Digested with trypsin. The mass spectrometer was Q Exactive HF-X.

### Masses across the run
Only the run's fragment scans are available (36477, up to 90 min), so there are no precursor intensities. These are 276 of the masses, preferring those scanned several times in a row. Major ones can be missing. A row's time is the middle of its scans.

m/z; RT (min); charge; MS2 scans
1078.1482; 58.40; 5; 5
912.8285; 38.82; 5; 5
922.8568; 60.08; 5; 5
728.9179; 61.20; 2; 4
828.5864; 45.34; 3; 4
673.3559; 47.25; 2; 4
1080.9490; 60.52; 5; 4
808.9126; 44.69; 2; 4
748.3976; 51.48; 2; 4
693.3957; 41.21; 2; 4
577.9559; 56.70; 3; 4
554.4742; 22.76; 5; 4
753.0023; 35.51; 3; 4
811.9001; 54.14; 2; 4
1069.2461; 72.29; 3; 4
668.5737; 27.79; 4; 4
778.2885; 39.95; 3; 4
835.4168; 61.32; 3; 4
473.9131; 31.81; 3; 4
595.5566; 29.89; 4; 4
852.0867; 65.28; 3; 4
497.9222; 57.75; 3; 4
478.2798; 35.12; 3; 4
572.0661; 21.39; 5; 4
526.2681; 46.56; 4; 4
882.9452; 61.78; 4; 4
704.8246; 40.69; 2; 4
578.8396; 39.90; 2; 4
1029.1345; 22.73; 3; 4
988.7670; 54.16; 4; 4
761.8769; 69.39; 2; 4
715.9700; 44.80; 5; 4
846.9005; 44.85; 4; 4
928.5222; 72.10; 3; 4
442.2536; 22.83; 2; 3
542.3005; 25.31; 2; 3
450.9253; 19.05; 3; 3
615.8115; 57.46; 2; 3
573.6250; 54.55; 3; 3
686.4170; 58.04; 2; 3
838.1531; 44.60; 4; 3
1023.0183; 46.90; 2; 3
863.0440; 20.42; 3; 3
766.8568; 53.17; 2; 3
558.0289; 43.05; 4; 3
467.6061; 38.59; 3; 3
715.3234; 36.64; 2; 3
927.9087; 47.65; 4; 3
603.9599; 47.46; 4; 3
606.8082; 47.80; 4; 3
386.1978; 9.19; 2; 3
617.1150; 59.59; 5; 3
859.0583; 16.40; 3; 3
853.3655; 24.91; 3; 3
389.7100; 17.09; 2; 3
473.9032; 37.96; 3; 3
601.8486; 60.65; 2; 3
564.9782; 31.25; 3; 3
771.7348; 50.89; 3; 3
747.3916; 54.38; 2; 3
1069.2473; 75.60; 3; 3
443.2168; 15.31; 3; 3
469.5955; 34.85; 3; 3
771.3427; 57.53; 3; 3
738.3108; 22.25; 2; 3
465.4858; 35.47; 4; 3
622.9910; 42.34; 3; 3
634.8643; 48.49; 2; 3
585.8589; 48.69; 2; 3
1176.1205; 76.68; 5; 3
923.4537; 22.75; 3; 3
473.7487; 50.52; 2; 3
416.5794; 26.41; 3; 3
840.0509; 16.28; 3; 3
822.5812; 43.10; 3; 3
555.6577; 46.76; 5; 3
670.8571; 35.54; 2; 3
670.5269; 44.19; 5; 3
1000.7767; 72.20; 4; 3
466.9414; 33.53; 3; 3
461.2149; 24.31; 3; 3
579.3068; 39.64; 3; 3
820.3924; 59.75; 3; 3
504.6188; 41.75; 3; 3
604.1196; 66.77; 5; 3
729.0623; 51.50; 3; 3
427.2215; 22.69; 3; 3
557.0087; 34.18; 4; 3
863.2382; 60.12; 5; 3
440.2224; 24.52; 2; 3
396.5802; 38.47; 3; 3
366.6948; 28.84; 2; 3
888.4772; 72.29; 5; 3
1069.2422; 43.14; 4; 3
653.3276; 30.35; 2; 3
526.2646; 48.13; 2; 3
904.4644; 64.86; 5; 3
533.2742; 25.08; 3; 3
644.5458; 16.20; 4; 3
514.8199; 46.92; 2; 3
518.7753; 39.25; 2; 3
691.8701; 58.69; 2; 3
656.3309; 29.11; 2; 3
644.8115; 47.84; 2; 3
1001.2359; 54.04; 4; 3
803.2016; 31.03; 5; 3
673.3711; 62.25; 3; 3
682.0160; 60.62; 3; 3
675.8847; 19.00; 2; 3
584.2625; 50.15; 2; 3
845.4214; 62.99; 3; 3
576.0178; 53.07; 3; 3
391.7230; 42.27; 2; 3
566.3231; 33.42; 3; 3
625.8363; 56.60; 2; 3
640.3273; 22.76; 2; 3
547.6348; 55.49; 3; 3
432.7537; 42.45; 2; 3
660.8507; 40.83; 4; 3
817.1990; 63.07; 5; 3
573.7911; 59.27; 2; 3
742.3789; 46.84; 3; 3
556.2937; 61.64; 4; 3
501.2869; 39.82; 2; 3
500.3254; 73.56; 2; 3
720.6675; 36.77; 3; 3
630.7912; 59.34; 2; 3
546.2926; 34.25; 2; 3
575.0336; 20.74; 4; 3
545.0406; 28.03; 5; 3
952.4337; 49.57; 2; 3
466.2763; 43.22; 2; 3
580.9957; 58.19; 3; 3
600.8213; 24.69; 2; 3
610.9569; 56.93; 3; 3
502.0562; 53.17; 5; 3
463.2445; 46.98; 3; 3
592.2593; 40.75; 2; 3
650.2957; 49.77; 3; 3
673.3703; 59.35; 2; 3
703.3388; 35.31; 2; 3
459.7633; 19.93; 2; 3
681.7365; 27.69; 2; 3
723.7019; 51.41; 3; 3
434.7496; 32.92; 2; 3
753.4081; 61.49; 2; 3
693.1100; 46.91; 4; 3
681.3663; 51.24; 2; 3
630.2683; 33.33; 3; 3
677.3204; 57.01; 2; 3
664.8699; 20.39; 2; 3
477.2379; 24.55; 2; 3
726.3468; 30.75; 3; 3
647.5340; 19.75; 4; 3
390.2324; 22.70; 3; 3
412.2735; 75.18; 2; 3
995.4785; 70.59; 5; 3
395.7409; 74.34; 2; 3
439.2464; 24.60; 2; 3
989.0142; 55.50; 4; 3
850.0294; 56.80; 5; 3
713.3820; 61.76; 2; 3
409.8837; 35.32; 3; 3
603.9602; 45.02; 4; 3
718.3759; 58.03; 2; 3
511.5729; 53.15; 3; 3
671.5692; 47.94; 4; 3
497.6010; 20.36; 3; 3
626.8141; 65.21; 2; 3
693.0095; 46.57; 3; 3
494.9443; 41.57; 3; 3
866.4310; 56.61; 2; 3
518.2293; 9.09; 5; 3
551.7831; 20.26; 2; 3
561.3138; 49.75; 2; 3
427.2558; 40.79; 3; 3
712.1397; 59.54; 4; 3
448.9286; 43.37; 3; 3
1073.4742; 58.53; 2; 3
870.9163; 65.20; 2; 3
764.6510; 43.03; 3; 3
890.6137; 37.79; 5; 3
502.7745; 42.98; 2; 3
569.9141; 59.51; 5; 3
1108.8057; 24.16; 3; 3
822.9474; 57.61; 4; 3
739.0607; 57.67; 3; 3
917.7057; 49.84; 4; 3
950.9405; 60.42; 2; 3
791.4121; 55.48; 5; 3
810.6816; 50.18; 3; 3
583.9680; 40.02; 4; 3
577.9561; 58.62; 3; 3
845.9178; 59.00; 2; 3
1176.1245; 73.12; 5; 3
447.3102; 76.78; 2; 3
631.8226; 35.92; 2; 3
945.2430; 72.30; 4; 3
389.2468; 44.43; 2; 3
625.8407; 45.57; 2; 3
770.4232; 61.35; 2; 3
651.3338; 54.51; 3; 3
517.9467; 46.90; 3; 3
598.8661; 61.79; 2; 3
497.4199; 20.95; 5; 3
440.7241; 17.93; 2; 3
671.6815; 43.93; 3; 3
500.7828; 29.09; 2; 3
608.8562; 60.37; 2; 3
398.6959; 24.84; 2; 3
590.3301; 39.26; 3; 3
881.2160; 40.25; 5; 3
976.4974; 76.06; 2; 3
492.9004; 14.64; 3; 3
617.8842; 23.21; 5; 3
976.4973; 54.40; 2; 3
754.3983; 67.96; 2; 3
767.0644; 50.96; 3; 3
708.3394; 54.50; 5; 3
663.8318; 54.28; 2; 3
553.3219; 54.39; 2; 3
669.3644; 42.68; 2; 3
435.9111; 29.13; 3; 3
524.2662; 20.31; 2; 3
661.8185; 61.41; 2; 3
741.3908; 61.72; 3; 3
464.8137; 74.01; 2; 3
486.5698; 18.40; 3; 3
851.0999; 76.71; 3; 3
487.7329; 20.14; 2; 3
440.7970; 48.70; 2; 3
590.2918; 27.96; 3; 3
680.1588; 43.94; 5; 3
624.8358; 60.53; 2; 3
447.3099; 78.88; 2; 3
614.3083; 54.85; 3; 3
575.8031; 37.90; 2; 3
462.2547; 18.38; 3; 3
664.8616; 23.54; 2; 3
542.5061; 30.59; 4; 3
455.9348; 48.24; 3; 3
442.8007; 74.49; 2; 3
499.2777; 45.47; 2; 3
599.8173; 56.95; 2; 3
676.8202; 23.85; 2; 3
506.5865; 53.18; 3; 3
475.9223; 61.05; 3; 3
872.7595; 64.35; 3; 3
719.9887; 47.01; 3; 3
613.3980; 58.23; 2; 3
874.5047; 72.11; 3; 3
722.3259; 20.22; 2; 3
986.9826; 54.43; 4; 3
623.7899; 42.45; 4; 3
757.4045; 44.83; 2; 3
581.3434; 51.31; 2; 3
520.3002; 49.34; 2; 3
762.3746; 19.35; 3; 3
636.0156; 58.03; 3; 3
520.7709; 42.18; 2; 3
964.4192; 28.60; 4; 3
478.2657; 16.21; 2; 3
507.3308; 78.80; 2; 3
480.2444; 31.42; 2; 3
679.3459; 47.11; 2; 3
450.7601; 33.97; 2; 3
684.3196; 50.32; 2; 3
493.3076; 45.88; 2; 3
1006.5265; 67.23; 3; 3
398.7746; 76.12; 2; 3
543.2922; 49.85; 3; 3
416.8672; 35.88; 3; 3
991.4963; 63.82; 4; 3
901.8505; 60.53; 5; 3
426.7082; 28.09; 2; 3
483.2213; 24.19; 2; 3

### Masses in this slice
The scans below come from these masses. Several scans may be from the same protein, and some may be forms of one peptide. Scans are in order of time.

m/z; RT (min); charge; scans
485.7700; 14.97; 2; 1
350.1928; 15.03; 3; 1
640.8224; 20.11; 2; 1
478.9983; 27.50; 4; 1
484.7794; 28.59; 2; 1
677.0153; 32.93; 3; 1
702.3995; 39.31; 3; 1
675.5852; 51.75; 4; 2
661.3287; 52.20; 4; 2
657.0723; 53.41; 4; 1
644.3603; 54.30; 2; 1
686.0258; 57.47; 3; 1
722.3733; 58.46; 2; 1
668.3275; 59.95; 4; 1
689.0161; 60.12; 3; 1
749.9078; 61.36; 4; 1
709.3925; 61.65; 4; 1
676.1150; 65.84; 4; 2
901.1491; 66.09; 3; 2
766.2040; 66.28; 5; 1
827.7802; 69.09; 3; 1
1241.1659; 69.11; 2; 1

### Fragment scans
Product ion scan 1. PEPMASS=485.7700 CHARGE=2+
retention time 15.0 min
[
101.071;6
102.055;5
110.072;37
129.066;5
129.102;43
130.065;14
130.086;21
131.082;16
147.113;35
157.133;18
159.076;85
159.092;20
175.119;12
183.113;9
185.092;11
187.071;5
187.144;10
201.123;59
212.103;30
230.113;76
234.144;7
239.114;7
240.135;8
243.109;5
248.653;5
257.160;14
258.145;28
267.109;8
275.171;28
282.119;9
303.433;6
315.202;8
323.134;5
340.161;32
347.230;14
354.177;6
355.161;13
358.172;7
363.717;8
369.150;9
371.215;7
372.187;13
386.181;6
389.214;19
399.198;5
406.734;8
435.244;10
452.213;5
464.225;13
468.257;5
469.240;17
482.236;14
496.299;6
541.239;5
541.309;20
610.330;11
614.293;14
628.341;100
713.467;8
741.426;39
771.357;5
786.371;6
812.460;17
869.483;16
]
Peptide: TGAISGHSLK
Estimated confidence: 0.99
Other candidates: -
Fragment ions:
internal GA-CO: 101.071
immonium H: 110.072
internal GA: 129.066
y1-H2O: 129.102
y1-NH3: 130.086
a2: 131.082
y1: 147.113
b2: 159.076
internal IS-H2O: 183.113
internal IS: 201.123
b3-H2O: 212.103
b3: 230.113
internal ISG-H2O: 240.135
internal ISG: 258.145
internal SGH: 282.119
y3: 347.230
internal SGHS: 369.150
y7²⁺: 371.215
y8²⁺: 406.734
y9²⁺: 435.244
b6-H2O: 469.240
y5: 541.309
y6-H2O: 610.330
y6: 628.341
y7: 741.426
y8: 812.460
y9: 869.483

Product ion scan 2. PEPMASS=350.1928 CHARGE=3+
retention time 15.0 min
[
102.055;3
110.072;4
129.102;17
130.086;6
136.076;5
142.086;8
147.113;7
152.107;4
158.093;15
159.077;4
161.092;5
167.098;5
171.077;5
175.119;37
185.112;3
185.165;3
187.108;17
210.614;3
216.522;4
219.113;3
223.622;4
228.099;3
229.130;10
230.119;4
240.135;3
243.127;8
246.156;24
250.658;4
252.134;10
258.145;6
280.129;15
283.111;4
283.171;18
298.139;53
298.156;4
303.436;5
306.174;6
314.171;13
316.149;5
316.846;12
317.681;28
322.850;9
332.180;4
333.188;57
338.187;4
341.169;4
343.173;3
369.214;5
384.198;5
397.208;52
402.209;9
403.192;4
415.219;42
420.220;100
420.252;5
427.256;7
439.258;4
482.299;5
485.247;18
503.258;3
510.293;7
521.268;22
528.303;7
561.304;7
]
Peptide: EK[Carboxymethyl]VLTSSAR
Estimated confidence: 0.75
Other candidates: -
Fragment ions:
a1: 102.055
y1-NH3: 158.093
internal SA: 159.077
y3²⁺: 167.098
y1: 175.119
y4²⁺: 210.614
y2-NH3: 229.130
y2: 246.156
y5-H2O²⁺: 252.134
b2-H2O: 298.139
b5-H2O²⁺: 306.174
b2: 316.149
y6²⁺: 317.681
y3: 333.188
b3-H2O: 397.208
b7²⁺: 402.209
y4-NH3: 403.192
b3: 415.219
y4: 420.220
y5-H2O: 503.258
b4-H2O: 510.293
y5: 521.268
b4: 528.303

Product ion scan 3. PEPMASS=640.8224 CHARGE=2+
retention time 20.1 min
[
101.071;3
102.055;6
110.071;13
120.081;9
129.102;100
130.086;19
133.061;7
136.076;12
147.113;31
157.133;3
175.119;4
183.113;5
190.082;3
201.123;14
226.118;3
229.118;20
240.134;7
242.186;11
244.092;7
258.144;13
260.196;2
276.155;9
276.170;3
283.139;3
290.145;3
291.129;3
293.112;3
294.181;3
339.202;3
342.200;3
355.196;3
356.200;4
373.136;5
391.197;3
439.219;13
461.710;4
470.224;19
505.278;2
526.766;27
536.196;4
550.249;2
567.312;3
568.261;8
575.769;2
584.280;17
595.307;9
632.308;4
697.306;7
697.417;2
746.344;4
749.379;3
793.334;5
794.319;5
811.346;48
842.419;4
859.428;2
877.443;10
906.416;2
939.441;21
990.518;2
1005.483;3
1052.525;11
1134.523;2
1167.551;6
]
Peptide: LDLKNEEYEK
Estimated confidence: 0.99
Other candidates: -
Fragment ions:
immonium E: 102.055
y1-H2O: 129.102
y1-NH3: 130.086
immonium Y: 136.076
y1: 147.113
a2: 201.123
b2: 229.118
internal LK: 242.186
internal NE: 244.092
y2-H2O: 258.144
y2: 276.155
internal EY: 293.112
b3: 342.200
internal NEE: 373.136
y3: 439.219
y7-NH3²⁺: 461.710
y7²⁺: 470.224
y8²⁺: 526.766
internal NEEY: 536.196
y4-H2O: 550.249
b5-NH3: 567.312
y4: 568.261
y9-NH3²⁺: 575.769
y9²⁺: 584.280
prec-NH3²⁺: 632.308
y5: 697.306
y6-H2O: 793.334
y6-NH3: 794.319
y6: 811.346
b7: 842.419
y7: 939.441
b8: 1005.483
y8: 1052.525
b9: 1134.523
y9: 1167.551

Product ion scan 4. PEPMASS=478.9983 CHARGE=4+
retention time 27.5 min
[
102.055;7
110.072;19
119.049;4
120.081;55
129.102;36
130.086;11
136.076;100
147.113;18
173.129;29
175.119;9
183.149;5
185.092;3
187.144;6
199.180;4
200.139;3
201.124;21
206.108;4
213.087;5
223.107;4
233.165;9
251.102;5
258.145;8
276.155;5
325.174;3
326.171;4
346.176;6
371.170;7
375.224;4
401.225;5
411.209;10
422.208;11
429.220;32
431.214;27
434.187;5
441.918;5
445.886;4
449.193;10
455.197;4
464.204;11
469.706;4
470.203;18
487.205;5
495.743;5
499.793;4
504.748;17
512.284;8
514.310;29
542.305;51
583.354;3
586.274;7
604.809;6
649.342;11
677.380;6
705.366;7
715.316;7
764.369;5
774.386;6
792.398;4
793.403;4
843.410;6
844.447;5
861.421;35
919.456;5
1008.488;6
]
Peptide: RQGSLYSLFPDHHVEK
Estimated confidence: 0.99
Other candidates: -
Fragment ions:
immonium E: 102.055
immonium H: 110.072
immonium F: 120.081
y1-H2O: 129.102
y1-NH3: 130.086
immonium Y: 136.076
y1: 147.113
internal SL-CO: 173.129
internal PD-CO: 185.092
internal SL: 201.124
b4-H2O²⁺: 206.108
internal PD: 213.087
internal YS-CO: 223.107
internal YS: 251.102
y2-H2O: 258.145
y2: 276.155
y5²⁺: 325.174
y3: 375.224
a4: 401.225
b4-H2O: 411.209
y7-H2O²⁺: 422.208
b4: 429.220
y7²⁺: 431.214
internal PDHH: 487.205
y8-H2O²⁺: 495.743
y8²⁺: 504.748
y4: 512.284
a5: 514.310
b5: 542.305
internal PDHHV: 586.274
y10²⁺: 604.809
y5: 649.342
b6: 705.366
internal PDHHVE: 715.316
y6: 764.369
b7-H2O: 774.386
b7: 792.398
y7-H2O: 843.410
y7: 861.421
y8: 1008.488

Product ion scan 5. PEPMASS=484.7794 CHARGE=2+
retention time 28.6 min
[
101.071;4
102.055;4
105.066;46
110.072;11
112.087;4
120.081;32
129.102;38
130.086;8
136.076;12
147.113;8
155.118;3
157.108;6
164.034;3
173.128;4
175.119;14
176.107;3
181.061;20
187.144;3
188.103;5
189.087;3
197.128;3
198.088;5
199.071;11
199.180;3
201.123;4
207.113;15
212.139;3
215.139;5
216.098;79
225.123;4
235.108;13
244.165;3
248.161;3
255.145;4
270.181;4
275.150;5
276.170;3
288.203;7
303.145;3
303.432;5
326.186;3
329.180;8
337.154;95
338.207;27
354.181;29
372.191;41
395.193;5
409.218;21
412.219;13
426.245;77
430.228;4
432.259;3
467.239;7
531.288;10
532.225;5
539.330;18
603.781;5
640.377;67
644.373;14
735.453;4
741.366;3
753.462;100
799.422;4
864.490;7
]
Peptide: SQLTIPGPR
Estimated confidence: 0.99
Other candidates: -
Fragment ions:
immonium Q: 101.071
immonium R-NH3: 112.087
y1-H2O: 157.108
y1: 175.119
internal LT-CO: 187.144
a2: 188.103
internal LT-H2O: 197.128
b2-H2O: 198.088
b2-NH3: 199.071
internal LT: 215.139
b2: 216.098
y2-NH3: 255.145
b3: 329.180
y4-NH3: 409.218
b4-H2O: 412.219
y4: 426.245
b4: 430.228
y8-H2O²⁺: 432.259
y5: 539.330
y7-H2O: 735.453
y7: 753.462
y8-NH3: 864.490

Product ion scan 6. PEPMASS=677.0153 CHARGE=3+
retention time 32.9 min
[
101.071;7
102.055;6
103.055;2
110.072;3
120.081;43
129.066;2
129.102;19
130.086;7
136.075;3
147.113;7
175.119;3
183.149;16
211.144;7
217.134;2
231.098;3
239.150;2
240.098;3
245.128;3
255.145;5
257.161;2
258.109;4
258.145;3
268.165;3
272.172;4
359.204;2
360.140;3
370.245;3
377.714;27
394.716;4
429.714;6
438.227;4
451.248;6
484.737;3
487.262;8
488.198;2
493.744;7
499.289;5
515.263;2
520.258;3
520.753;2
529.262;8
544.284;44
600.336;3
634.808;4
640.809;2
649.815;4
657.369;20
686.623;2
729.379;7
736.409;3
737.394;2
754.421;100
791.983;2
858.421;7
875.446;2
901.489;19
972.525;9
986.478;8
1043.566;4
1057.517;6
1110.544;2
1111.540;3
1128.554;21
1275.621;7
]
Peptide: KQLETEEQAAFPLGGASPR
Estimated confidence: 0.99
Other candidates: -
Fragment ions:
immonium Q: 101.071
immonium E: 102.055
b2-H2O²⁺: 120.081
internal GA: 129.066
y1: 175.119
internal PL-CO: 183.149
internal PL: 211.144
internal FP-CO: 217.134
internal ET: 231.098
b2-H2O: 239.150
internal EQ-H2O: 240.098
internal FP: 245.128
y2-NH3: 255.145
b2: 257.161
internal EQ: 258.109
internal PLG: 268.165
y2: 272.172
y3: 359.204
internal ETE: 360.140
b3: 370.245
y8²⁺: 377.714
b7²⁺: 429.714
y9²⁺: 451.248
b8-H2O²⁺: 484.737
y5: 487.262
internal TEEQ: 488.198
b8²⁺: 493.744
b4: 499.289
b9-H2O²⁺: 520.258
b9-NH3²⁺: 520.753
b9²⁺: 529.262
y6: 544.284
b5: 600.336
y7: 657.369
b6: 729.379
y8-H2O: 736.409
y8-NH3: 737.394
y8: 754.421
b7: 858.421
y9: 901.489
y10: 972.525
b8: 986.478
y11: 1043.566
b9: 1057.517
b10-H2O: 1110.544
b10-H2O iso1: 1111.540
b10: 1128.554
b11: 1275.621

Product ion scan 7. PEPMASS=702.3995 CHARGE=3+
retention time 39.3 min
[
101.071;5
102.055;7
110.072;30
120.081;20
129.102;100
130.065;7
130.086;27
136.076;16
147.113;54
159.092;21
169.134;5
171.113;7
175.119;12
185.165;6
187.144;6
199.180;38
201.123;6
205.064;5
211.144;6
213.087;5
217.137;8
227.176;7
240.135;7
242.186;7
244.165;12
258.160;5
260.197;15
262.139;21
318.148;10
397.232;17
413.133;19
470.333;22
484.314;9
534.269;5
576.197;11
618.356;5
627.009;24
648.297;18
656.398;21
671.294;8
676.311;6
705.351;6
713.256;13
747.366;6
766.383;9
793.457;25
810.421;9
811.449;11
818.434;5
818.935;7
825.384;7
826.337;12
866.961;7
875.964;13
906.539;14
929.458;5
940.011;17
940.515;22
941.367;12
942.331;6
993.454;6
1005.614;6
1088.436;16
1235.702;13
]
Peptide: LIKEGETVTEVIHGEPIIK
Estimated confidence: 0.99
Other candidates: -
Fragment ions:
immonium E: 102.055
immonium H: 110.072
y1-H2O: 129.102
y1-NH3: 130.086
y1: 147.113
b3-H2O²⁺: 169.134
y3²⁺: 187.144
a2: 199.180
internal TV: 201.123
internal PI: 211.144
b2: 227.176
y2-H2O: 242.186
y2: 260.197
y7²⁺: 397.232
y4: 470.333
b4: 484.314
y11²⁺: 618.356
y17³⁺: 627.009
y6: 656.398
y7: 793.457
y15²⁺: 811.449
b15²⁺: 818.434
b15²⁺ iso1: 818.935
b16²⁺: 866.961
y16²⁺: 875.964
y8: 906.539
y17²⁺: 940.011
y17²⁺ iso1: 940.515
y9: 1005.614
y11: 1235.702

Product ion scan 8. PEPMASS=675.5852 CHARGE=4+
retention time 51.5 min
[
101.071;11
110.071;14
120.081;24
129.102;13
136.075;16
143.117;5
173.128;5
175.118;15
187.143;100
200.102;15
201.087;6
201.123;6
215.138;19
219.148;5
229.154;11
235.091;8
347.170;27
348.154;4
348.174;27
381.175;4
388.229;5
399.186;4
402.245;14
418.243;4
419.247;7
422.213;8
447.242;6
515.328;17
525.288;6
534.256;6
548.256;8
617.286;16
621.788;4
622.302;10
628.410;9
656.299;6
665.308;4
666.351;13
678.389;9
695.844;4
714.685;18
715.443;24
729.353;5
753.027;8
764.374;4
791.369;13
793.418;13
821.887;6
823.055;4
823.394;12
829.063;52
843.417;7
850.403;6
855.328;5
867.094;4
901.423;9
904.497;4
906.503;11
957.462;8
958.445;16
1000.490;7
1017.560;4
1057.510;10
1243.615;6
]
Peptide: no reliable match

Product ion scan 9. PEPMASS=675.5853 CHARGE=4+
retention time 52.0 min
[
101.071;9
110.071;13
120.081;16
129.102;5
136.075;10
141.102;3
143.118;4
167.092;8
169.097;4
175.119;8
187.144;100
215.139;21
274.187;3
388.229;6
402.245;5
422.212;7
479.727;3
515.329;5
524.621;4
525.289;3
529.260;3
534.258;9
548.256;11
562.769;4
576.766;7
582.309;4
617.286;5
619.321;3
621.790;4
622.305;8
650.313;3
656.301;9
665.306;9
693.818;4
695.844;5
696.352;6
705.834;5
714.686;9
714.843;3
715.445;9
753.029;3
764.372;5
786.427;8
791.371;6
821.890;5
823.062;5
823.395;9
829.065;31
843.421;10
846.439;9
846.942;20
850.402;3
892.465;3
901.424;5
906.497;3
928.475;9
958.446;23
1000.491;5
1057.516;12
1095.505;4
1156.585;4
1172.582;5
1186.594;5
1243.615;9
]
Peptide: TILDDLRTEDHFSVVDFNH[Carbamidomethyl]NVR
Estimated confidence: 0.75
Other candidates: -
Fragment ions:
immonium H: 110.071
immonium F: 120.081
y1: 175.119
a2: 187.144
b2: 215.139
y2: 274.187
y3: 388.229
y6²⁺: 422.212
y7²⁺: 479.727
y8²⁺: 529.260
y13³⁺: 548.256
y4: 582.309
y10²⁺: 622.305
y11²⁺: 695.844
y5: 696.352
y17³⁺: 714.686
y18³⁺: 753.029
y12²⁺: 764.372
y19³⁺: 791.371
y13²⁺: 821.890
y20³⁺: 829.065
y6: 843.421
y7: 958.446
y8: 1057.516
y9: 1156.585
b10: 1172.582
y10: 1243.615

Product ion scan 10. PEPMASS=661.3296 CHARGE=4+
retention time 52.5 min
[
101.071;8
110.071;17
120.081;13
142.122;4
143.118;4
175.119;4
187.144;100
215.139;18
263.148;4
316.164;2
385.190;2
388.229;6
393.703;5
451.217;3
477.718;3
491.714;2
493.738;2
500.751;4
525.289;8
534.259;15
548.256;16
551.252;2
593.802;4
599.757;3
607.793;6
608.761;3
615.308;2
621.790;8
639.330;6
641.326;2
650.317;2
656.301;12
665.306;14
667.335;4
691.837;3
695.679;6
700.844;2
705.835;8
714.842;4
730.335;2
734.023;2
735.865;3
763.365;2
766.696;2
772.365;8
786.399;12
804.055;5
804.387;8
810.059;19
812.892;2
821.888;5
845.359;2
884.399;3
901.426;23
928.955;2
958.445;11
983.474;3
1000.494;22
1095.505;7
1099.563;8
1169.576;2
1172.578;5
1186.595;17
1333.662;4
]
Peptide: TILDDLRTEDHFSVVDFNHNVR
Estimated confidence: 0.99
Other candidates: -
Fragment ions:
immonium H: 110.071
immonium F: 120.081
y1: 175.119
a2: 187.144
b2: 215.139
y4²⁺: 263.148
y6-NH3²⁺: 385.190
y3: 388.229
y6²⁺: 393.703
y7²⁺: 451.217
y8²⁺: 500.751
y4: 525.289
y10²⁺: 593.802
y20⁴⁺: 607.793
y5: 639.330
y11²⁺: 667.335
y17³⁺: 695.679
y18³⁺: 734.023
y12²⁺: 735.865
b13-H2O²⁺: 763.365
b13²⁺: 772.365
y6: 786.399
y20³⁺: 810.059
y7-NH3: 884.399
y7: 901.426
b16²⁺: 928.955
y8-NH3: 983.474
y8: 1000.494
y9: 1099.563
y10-NH3: 1169.576
b10: 1172.578
y10: 1186.595
y11: 1333.662

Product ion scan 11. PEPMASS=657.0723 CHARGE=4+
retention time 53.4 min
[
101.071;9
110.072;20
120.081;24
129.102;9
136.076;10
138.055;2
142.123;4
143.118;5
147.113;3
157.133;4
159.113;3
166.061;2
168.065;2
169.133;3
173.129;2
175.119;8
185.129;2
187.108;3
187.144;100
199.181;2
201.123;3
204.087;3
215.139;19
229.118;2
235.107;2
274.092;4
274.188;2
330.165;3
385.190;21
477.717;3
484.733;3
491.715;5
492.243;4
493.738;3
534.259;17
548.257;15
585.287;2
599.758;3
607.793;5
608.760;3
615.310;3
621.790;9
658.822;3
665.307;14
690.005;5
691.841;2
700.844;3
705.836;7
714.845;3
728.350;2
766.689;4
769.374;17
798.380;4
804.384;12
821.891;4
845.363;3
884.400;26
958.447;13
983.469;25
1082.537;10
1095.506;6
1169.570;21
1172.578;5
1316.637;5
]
Peptide: TILDDLRTEDHFSVVDFNHN[Ammonia-loss]VR
Estimated confidence: 0.35
Other candidates: TILDDLRTEDHFSVVDFN[Ammonia-loss]HNVR 0.35
Positional isomers that this scan does not fully resolve.
Fragment ions (first sequence):
immonium H: 110.072
immonium F: 120.081
internal SV-CO: 159.113
y1: 175.119
internal SV: 187.108
a2: 187.144
internal LD-CO: 201.123
b2: 215.139
internal LD: 229.118
internal FS: 235.107
y2: 274.188
y6²⁺: 385.190
y8²⁺: 492.243
y10²⁺: 585.287
y11²⁺: 658.822
y17³⁺: 690.005
y18³⁺: 728.350
y19³⁺: 766.689
y6: 769.374
y20³⁺: 804.384
y7: 884.400
y8: 983.469
y9: 1082.537
y10: 1169.570
b10: 1172.578
y11: 1316.637

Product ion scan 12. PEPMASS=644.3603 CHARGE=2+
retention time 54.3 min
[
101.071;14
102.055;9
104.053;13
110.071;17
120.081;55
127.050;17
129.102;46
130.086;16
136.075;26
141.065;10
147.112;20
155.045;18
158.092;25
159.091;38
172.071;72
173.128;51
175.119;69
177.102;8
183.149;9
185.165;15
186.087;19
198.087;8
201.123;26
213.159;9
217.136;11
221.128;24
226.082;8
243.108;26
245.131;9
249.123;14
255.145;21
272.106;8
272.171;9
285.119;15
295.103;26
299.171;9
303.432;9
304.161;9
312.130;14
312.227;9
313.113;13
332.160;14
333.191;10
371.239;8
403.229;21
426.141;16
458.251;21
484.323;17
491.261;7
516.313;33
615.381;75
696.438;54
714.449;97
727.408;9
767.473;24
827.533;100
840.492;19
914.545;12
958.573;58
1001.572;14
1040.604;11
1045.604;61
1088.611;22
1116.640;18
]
Peptide: GNASMLVVLVER
Estimated confidence: 0.99
Other candidates: -
Fragment ions:
immonium E: 102.055
immonium M: 104.053
b2-NH3: 155.045
y1-NH3: 158.092
b2: 172.071
y1: 175.119
internal LV-CO: 185.165
internal NA: 186.087
internal LV: 213.159
internal ML-CO: 217.136
b3-NH3: 226.082
b3: 243.108
internal ML: 245.131
y2: 304.161
b4-H2O: 312.130
internal LVV: 312.227
b4-NH3: 313.113
y3: 403.229
y4: 516.313
y5: 615.381
y6-H2O: 696.438
y6: 714.449
y7: 827.533
y8: 958.573
y9: 1045.604
y10: 1116.640

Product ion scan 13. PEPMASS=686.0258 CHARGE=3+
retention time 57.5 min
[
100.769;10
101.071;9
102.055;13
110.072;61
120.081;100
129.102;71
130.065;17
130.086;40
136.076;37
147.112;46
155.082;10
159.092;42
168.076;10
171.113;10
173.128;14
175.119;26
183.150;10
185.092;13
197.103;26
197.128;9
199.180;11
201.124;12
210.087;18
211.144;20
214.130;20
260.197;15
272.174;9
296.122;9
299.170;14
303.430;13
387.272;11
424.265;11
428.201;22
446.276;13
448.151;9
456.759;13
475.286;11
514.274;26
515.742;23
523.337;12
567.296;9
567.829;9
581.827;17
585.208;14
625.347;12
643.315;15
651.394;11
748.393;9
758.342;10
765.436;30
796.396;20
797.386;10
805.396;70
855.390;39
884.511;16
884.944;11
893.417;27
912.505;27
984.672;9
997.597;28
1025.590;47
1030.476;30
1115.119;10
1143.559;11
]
Peptide: GRPLVQNFLHSMNDWLK as its M+1 isotope
Estimated confidence: 0.99
Other candidates: -
Fragment ions:
immonium Q: 101.071
immonium H: 110.072
immonium F: 120.081
y1-H2O: 129.102
y1-NH3: 130.086
y1: 147.112
immonium W: 159.092
internal PL-CO: 183.150
b2-NH3: 197.103
internal PL: 211.144
b2: 214.130
y2: 260.197
b4: 424.265
y3: 446.276
internal SMND: 448.151
b8²⁺: 456.759
y8²⁺: 515.742
b5: 523.337
b10²⁺: 581.827
b11²⁺: 625.347
b6: 651.394
b7: 765.436
b14-H2O²⁺: 796.396
b14²⁺: 805.396
a8: 884.511
y7: 893.417
b8: 912.505
a9: 997.597
b9: 1025.590
y8: 1030.476
y9: 1143.559

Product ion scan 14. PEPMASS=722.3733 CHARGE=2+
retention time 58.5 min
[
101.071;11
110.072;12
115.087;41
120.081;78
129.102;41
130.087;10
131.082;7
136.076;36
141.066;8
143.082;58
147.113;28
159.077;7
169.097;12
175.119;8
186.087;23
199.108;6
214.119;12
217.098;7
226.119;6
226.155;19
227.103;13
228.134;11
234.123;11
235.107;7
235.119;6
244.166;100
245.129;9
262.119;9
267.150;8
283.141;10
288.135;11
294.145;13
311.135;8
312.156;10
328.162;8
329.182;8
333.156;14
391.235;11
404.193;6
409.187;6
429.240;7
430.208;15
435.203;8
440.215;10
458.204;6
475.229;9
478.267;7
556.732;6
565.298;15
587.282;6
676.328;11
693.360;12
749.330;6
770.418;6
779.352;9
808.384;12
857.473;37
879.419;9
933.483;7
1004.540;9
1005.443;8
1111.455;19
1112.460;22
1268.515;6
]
Peptide: [Gln->pyro-Glu]-QTVQFPEANSLVK
Estimated confidence: 0.90
Other candidates: -
Fragment ions:
immonium Q: 101.071
immonium F: 120.081
y1-H2O: 129.102
y1-NH3: 130.087
y1: 147.113
b3-H2O: 294.145
b3: 312.156
internal TVQ: 329.182
y8²⁺: 429.240
b4: 440.215
b5: 587.282
y8: 857.473
y9: 1004.540

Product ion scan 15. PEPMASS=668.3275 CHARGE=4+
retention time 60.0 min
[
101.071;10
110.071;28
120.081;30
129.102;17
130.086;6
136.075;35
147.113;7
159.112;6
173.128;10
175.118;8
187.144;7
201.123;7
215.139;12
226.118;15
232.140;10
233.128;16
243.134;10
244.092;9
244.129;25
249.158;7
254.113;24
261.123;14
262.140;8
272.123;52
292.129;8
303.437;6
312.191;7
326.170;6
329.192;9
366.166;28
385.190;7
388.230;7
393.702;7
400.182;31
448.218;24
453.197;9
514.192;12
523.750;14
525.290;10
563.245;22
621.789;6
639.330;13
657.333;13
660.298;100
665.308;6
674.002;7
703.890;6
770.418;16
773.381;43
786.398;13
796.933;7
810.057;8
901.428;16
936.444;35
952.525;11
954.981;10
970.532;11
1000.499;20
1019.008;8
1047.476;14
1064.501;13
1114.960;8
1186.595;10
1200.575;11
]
Peptide: [Formyl]-TILDDLRTEDHFSVVDFNHNVR
Estimated confidence: 0.25
Other candidates: -
Fragment ions:
immonium H: 110.071
immonium F: 120.081
y1: 175.118
a2: 215.139
b2: 243.134
y6-NH3²⁺: 385.190
y3: 388.230
y6²⁺: 393.702
y4: 525.290
y5: 639.330
y6: 786.398
y20³⁺: 810.057
y7: 901.428
y8: 1000.499
b18-H2O²⁺: 1064.501
y10: 1186.595
b10: 1200.575

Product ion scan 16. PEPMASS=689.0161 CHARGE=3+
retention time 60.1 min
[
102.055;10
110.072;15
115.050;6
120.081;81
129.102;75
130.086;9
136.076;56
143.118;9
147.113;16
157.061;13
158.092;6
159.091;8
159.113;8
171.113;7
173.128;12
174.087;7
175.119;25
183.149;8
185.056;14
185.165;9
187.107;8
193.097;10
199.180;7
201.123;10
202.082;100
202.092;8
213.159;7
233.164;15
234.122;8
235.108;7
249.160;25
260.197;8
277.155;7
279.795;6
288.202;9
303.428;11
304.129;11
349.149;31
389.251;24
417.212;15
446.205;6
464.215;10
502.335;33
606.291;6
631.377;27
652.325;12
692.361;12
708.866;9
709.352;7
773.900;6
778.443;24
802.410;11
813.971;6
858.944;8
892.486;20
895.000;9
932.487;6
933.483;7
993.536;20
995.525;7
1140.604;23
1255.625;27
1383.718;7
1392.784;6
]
Peptide: SNFIGYKDFTNFEITIR
Estimated confidence: 0.99
Other candidates: -
Fragment ions:
immonium E: 102.055
immonium F: 120.081
immonium Y: 136.076
internal IG-CO: 143.118
y1-NH3: 158.092
internal IG: 171.113
a2: 174.087
y1: 175.119
b2-NH3: 185.056
b2: 202.082
y2: 288.202
b3: 349.149
y3: 389.251
internal GYKD: 464.215
y4: 502.335
y5: 631.377
y11²⁺: 692.361
y12²⁺: 773.900
y6: 778.443
y13²⁺: 802.410
y14²⁺: 858.944
y7: 892.486
y15²⁺: 932.487
y8: 993.536
y9: 1140.604
y10: 1255.625
y11: 1383.718

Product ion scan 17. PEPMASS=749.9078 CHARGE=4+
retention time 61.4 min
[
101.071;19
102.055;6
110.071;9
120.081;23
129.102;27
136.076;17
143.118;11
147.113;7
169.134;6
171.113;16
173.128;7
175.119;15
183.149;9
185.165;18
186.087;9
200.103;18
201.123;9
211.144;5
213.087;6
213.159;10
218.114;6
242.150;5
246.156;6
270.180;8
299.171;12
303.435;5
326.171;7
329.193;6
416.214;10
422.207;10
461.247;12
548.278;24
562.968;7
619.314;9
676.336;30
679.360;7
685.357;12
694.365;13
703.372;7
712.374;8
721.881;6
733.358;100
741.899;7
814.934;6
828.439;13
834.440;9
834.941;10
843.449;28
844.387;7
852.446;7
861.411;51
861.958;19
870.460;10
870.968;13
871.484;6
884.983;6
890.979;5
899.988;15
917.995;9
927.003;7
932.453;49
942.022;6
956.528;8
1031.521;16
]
Peptide: LDGHK[Hex]VLSSLQTIQGLLVAQGGASSQAR
Estimated confidence: 0.35
Other candidates: -
Fragment ions:
immonium Q: 101.071
immonium H: 110.071
internal GL-CO: 143.118
internal GL: 171.113
y1: 175.119
internal VL-CO: 185.165
internal QG: 186.087
internal AQ: 200.103
a2: 201.123
internal VL: 213.159
internal LQ: 242.150
y2: 246.156
internal IQG: 299.171
internal SSLQ: 416.214
y9-H2O²⁺: 422.207
y4: 461.247
y5: 548.278
y6: 619.314
y7: 676.336
b12-H2O²⁺: 712.374
y15²⁺: 721.881
y8: 733.358
y9-NH3: 844.387
y9: 861.411
b15²⁺: 870.460
b15²⁺ iso1: 870.968
b16-H2O²⁺: 917.995
b16²⁺: 927.003
y10: 932.453
y11: 1031.521

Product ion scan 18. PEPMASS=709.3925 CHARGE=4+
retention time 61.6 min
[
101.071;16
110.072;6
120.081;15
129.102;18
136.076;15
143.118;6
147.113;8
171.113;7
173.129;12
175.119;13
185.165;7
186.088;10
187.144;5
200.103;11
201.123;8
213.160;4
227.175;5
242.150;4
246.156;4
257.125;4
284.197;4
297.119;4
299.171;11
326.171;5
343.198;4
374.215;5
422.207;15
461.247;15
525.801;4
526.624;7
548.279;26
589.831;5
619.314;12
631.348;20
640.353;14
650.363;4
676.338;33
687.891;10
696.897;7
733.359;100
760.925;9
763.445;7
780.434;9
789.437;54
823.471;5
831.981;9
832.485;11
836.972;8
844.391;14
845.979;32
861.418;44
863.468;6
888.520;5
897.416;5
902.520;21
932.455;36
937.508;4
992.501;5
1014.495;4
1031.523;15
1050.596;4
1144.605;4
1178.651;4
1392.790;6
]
Peptide: LDGHKVLSSLQTIQGLLVAQGGASSQAR
Estimated confidence: 0.99
Other candidates: -
Fragment ions:
immonium Q: 101.071
immonium H: 110.072
internal GL-CO: 143.118
internal GL: 171.113
y1: 175.119
internal VL-CO: 185.165
internal QG: 186.088
internal AQ: 200.103
a2: 201.123
internal VL: 213.160
internal LL: 227.175
internal LQ: 242.150
y2: 246.156
internal AQG: 257.125
internal GLL: 284.197
internal IQG: 299.171
internal LQT: 343.198
y3: 374.215
y9-H2O²⁺: 422.207
y4: 461.247
b10²⁺: 525.801
b15³⁺: 526.624
y5: 548.279
b11²⁺: 589.831
y6: 619.314
b12-H2O²⁺: 631.348
b12²⁺: 640.353
b6: 650.363
y7: 676.338
b13-H2O²⁺: 687.891
b13²⁺: 696.897
y8: 733.359
b14²⁺: 760.925
b7: 763.445
b15-H2O²⁺: 780.434
b15²⁺: 789.437
b16-H2O²⁺: 836.972
y9-NH3: 844.391
b16²⁺: 845.979
y9: 861.418
b17²⁺: 902.520
y10: 932.455
b9: 937.508
y11-NH3: 1014.495
y11: 1031.523
b10: 1050.596
y12: 1144.605
b11: 1178.651
b13: 1392.790

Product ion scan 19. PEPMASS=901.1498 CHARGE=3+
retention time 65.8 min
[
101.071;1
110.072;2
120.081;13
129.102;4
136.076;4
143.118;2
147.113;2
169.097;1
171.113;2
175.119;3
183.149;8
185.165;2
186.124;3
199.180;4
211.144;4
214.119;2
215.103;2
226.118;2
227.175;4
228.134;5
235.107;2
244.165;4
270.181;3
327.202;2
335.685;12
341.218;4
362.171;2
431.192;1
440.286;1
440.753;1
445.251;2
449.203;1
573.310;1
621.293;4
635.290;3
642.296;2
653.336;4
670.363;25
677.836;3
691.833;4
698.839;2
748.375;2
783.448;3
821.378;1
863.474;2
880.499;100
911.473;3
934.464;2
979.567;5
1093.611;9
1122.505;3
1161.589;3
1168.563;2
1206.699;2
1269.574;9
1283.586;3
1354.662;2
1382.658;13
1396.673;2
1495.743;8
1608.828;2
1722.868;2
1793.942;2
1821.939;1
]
Peptide: VDFSLSSDRDFILLNVPIPQAQAR
Estimated confidence: 0.99
Other candidates: -
Fragment ions:
immonium Q: 101.071
immonium F: 120.081
y1: 175.119
internal PI-CO: 183.149
internal NV-CO: 186.124
internal IL-CO: 199.180
internal PI: 211.144
internal NV: 214.119
b2: 215.103
internal PQ: 226.118
internal IL: 227.175
internal LN: 228.134
internal FS: 235.107
internal LNV: 327.202
y6²⁺: 335.685
internal LLN: 341.218
b3: 362.171
b4-H2O: 431.192
internal LLNV: 440.286
y8²⁺: 440.753
y4: 445.251
b4: 449.203
y5: 573.310
b11²⁺: 635.290
y6-NH3: 653.336
y6: 670.363
b12²⁺: 691.833
b13²⁺: 748.375
y7: 783.448
y8-NH3: 863.474
y8: 880.499
b16²⁺: 911.473
y9: 979.567
y10: 1093.611
b10: 1122.505
y11: 1206.699
b11: 1269.574
a12: 1354.662
b12: 1382.658
b13: 1495.743
b14: 1608.828
b15: 1722.868
a16: 1793.942
b16: 1821.939

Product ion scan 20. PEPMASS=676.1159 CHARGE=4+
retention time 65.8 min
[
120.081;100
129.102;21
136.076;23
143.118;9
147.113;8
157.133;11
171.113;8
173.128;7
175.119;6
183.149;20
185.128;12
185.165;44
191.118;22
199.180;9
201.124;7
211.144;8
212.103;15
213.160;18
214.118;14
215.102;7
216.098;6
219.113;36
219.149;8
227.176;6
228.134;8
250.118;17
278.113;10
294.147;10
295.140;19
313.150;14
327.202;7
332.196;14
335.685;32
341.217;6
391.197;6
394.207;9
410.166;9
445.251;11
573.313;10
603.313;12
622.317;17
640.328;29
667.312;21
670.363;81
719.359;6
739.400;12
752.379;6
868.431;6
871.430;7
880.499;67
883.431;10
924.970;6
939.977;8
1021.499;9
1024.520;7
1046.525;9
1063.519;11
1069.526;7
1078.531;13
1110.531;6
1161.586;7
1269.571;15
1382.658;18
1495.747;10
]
The same neutral mass as scan 19, at another charge and at about the same time. Shared peaks include scan 19's b12, b13, y1, y4, y5, y6, y6²⁺ and y8.
Peptide: VDFSLSSDRDFILLNVPIPQAQAR
Estimated confidence: 0.90
Other candidates: -
Fragment ions:
immonium F: 120.081
y1: 175.119
b2: 215.102
internal LNV: 327.202
y6²⁺: 335.685
internal LLN: 341.217
y4: 445.251
y5: 573.313
y6: 670.363
y8: 880.499
b11: 1269.571
b12: 1382.658
b13: 1495.747

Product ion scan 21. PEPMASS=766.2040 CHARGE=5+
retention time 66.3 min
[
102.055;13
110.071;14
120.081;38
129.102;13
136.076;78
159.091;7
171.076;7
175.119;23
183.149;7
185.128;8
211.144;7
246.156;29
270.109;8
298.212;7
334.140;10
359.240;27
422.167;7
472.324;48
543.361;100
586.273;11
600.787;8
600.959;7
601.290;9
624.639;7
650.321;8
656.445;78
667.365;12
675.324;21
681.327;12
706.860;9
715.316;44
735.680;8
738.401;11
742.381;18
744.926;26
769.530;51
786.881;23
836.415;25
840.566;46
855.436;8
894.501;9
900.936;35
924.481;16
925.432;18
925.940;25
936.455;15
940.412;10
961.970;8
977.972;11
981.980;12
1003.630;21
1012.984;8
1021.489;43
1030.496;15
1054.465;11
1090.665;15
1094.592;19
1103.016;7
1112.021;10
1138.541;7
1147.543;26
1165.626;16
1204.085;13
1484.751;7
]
Peptide: HSVQDGKEYGVVLAPDGSTVAVEPLLAGLWAGLQGHR
Estimated confidence: 0.90
Other candidates: -
Fragment ions:
immonium E: 102.055
immonium H: 110.071
immonium Y: 136.076
immonium W: 159.091
y1: 175.119
internal PDG: 270.109
internal LLA: 298.212
b11²⁺: 600.787
b11²⁺ iso1: 601.290
b12²⁺: 650.321
y6: 667.365
b13²⁺: 706.860
y7: 738.401
b14²⁺: 742.381
y14²⁺: 744.926
y17²⁺: 894.501
y8: 924.481
b19-H2O²⁺: 961.970
y10: 1094.592
y11: 1165.626
Likely co-fragmented peptide: NRWEEPNQKLYNVEATSYALLALLAR/4 at m/z 766.41, with y2 246.156, y3 359.240, y4 472.324, y5 543.361, b4 586.273, y6 656.445, b5 715.316, y7 769.530, y8 840.566, y9 1003.630, b8 1054.465, y10 1090.665

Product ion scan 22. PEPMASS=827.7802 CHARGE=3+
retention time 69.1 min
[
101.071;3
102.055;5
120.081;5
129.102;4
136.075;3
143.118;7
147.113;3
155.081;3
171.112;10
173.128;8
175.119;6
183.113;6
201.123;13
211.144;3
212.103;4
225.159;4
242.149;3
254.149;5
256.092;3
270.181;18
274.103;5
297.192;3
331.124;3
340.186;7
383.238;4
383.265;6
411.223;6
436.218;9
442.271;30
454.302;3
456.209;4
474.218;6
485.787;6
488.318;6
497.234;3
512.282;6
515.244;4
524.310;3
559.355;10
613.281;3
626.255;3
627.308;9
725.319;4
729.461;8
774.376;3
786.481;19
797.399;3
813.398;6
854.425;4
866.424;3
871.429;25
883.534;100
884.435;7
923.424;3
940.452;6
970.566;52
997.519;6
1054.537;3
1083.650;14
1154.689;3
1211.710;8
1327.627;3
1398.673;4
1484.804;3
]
Peptide: VTASDPLEALGSEGALSPGGLASLLR
Estimated confidence: 0.99
Other candidates: -
Fragment ions:
immonium E: 102.055
internal LG-CO: 143.118
internal PG: 155.081
internal LG: 171.112
a2: 173.128
y1: 175.119
b2-H2O: 183.113
b2: 201.123
internal PL: 211.144
internal PGG: 212.103
internal ALG: 242.149
b3-H2O: 254.149
internal ASD-H2O: 256.092
internal ASD: 274.103
internal GSEG: 331.124
internal PLE: 340.186
internal PLEA: 411.223
y9²⁺: 442.271
b5-H2O: 456.209
b5: 474.218
y10²⁺: 485.787
y4: 488.318
internal PLEAL: 524.310
y5: 559.355
y7: 729.461
y8: 786.481
b8: 813.398
b9-H2O: 866.424
y9: 883.534
b9: 884.435
y10: 970.566
b10: 997.519
b11: 1054.537
y11: 1083.650
y12: 1154.689
y13: 1211.710
b14: 1327.627
b15: 1398.673
y16: 1484.804

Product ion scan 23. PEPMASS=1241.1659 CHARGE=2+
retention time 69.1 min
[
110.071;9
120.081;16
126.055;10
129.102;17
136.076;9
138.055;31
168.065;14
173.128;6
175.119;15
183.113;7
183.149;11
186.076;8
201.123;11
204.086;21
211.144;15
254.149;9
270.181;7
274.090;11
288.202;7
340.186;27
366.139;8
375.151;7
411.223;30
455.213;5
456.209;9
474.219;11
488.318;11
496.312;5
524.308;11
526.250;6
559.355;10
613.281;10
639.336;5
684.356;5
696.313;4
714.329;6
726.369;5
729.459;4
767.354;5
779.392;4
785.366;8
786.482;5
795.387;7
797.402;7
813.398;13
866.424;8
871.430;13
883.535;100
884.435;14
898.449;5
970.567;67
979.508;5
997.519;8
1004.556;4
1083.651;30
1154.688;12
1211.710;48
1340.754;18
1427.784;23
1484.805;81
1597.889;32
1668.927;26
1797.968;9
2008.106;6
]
The same neutral mass as scan 22, in a different charge state and at about the same time. The peaks in common include scan 22's y7, y8, y9, y10, y11, y12, y13 and y16.
Peptide: VTASDPLEALGSEGALSPGGLASLLR
Estimated confidence: 0.99
Other candidates: -
Fragment ions:
a2: 173.128
y1: 175.119
b2-H2O: 183.113
internal PL-CO: 183.149
b2: 201.123
internal PL: 211.144
b3-H2O: 254.149
y2: 288.202
internal PLE: 340.186
internal TASD: 375.151
internal PLEA: 411.223
internal DPLE: 455.213
b5-H2O: 456.209
b5: 474.219
y4: 488.318
internal PLEAL: 524.308
y5: 559.355
b7: 684.356
y7: 729.459
y8: 786.482
b8-H2O: 795.387
b8: 813.398
b9-H2O: 866.424
y9: 883.535
b9: 884.435
y10: 970.567
b10-H2O: 979.508
b10: 997.519
y21²⁺: 1004.556
y11: 1083.651
y12: 1154.688
y13: 1211.710
y14: 1340.754
y15: 1427.784
y16: 1484.805
y17: 1597.889
y18: 1668.927
y19: 1797.968
y21: 2008.106

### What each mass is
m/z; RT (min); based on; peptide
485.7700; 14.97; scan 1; TGAISGHSLK
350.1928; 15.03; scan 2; EK[Carboxymethyl]VLTSSAR (uncertain)
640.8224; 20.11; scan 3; LDLKNEEYEK
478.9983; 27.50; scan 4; RQGSLYSLFPDHHVEK
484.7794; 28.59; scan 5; SQLTIPGPR
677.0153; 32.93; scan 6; KQLETEEQAAFPLGGASPR
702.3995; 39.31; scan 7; LIKEGETVTEVIHGEPIIK
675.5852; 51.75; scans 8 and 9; TILDDLRTEDHFSVVDFNH[Carbamidomethyl]NVR (uncertain)
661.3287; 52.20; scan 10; TILDDLRTEDHFSVVDFNHNVR
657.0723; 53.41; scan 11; TILDDLRTEDHFSVVDFNHN[Ammonia-loss]VR (only a guess)
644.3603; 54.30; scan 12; GNASMLVVLVER
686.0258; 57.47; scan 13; GRPLVQNFLHSMNDWLK as its M+1 isotope
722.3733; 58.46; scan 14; [Gln->pyro-Glu]-QTVQFPEANSLVK
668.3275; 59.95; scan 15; [Formyl]-TILDDLRTEDHFSVVDFNHNVR (only a guess)
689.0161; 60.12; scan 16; SNFIGYKDFTNFEITIR
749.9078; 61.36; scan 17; LDGHK[Hex]VLSSLQTIQGLLVAQGGASSQAR (only a guess)
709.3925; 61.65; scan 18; LDGHKVLSSLQTIQGLLVAQGGASSQAR
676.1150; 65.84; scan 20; VDFSLSSDRDFILLNVPIPQAQAR
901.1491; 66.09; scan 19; VDFSLSSDRDFILLNVPIPQAQAR
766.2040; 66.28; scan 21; HSVQDGKEYGVVLAPDGSTVAVEPLLAGLWAGLQGHR
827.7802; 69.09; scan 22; VTASDPLEALGSEGALSPGGLASLLR
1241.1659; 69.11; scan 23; VTASDPLEALGSEGALSPGGLASLLR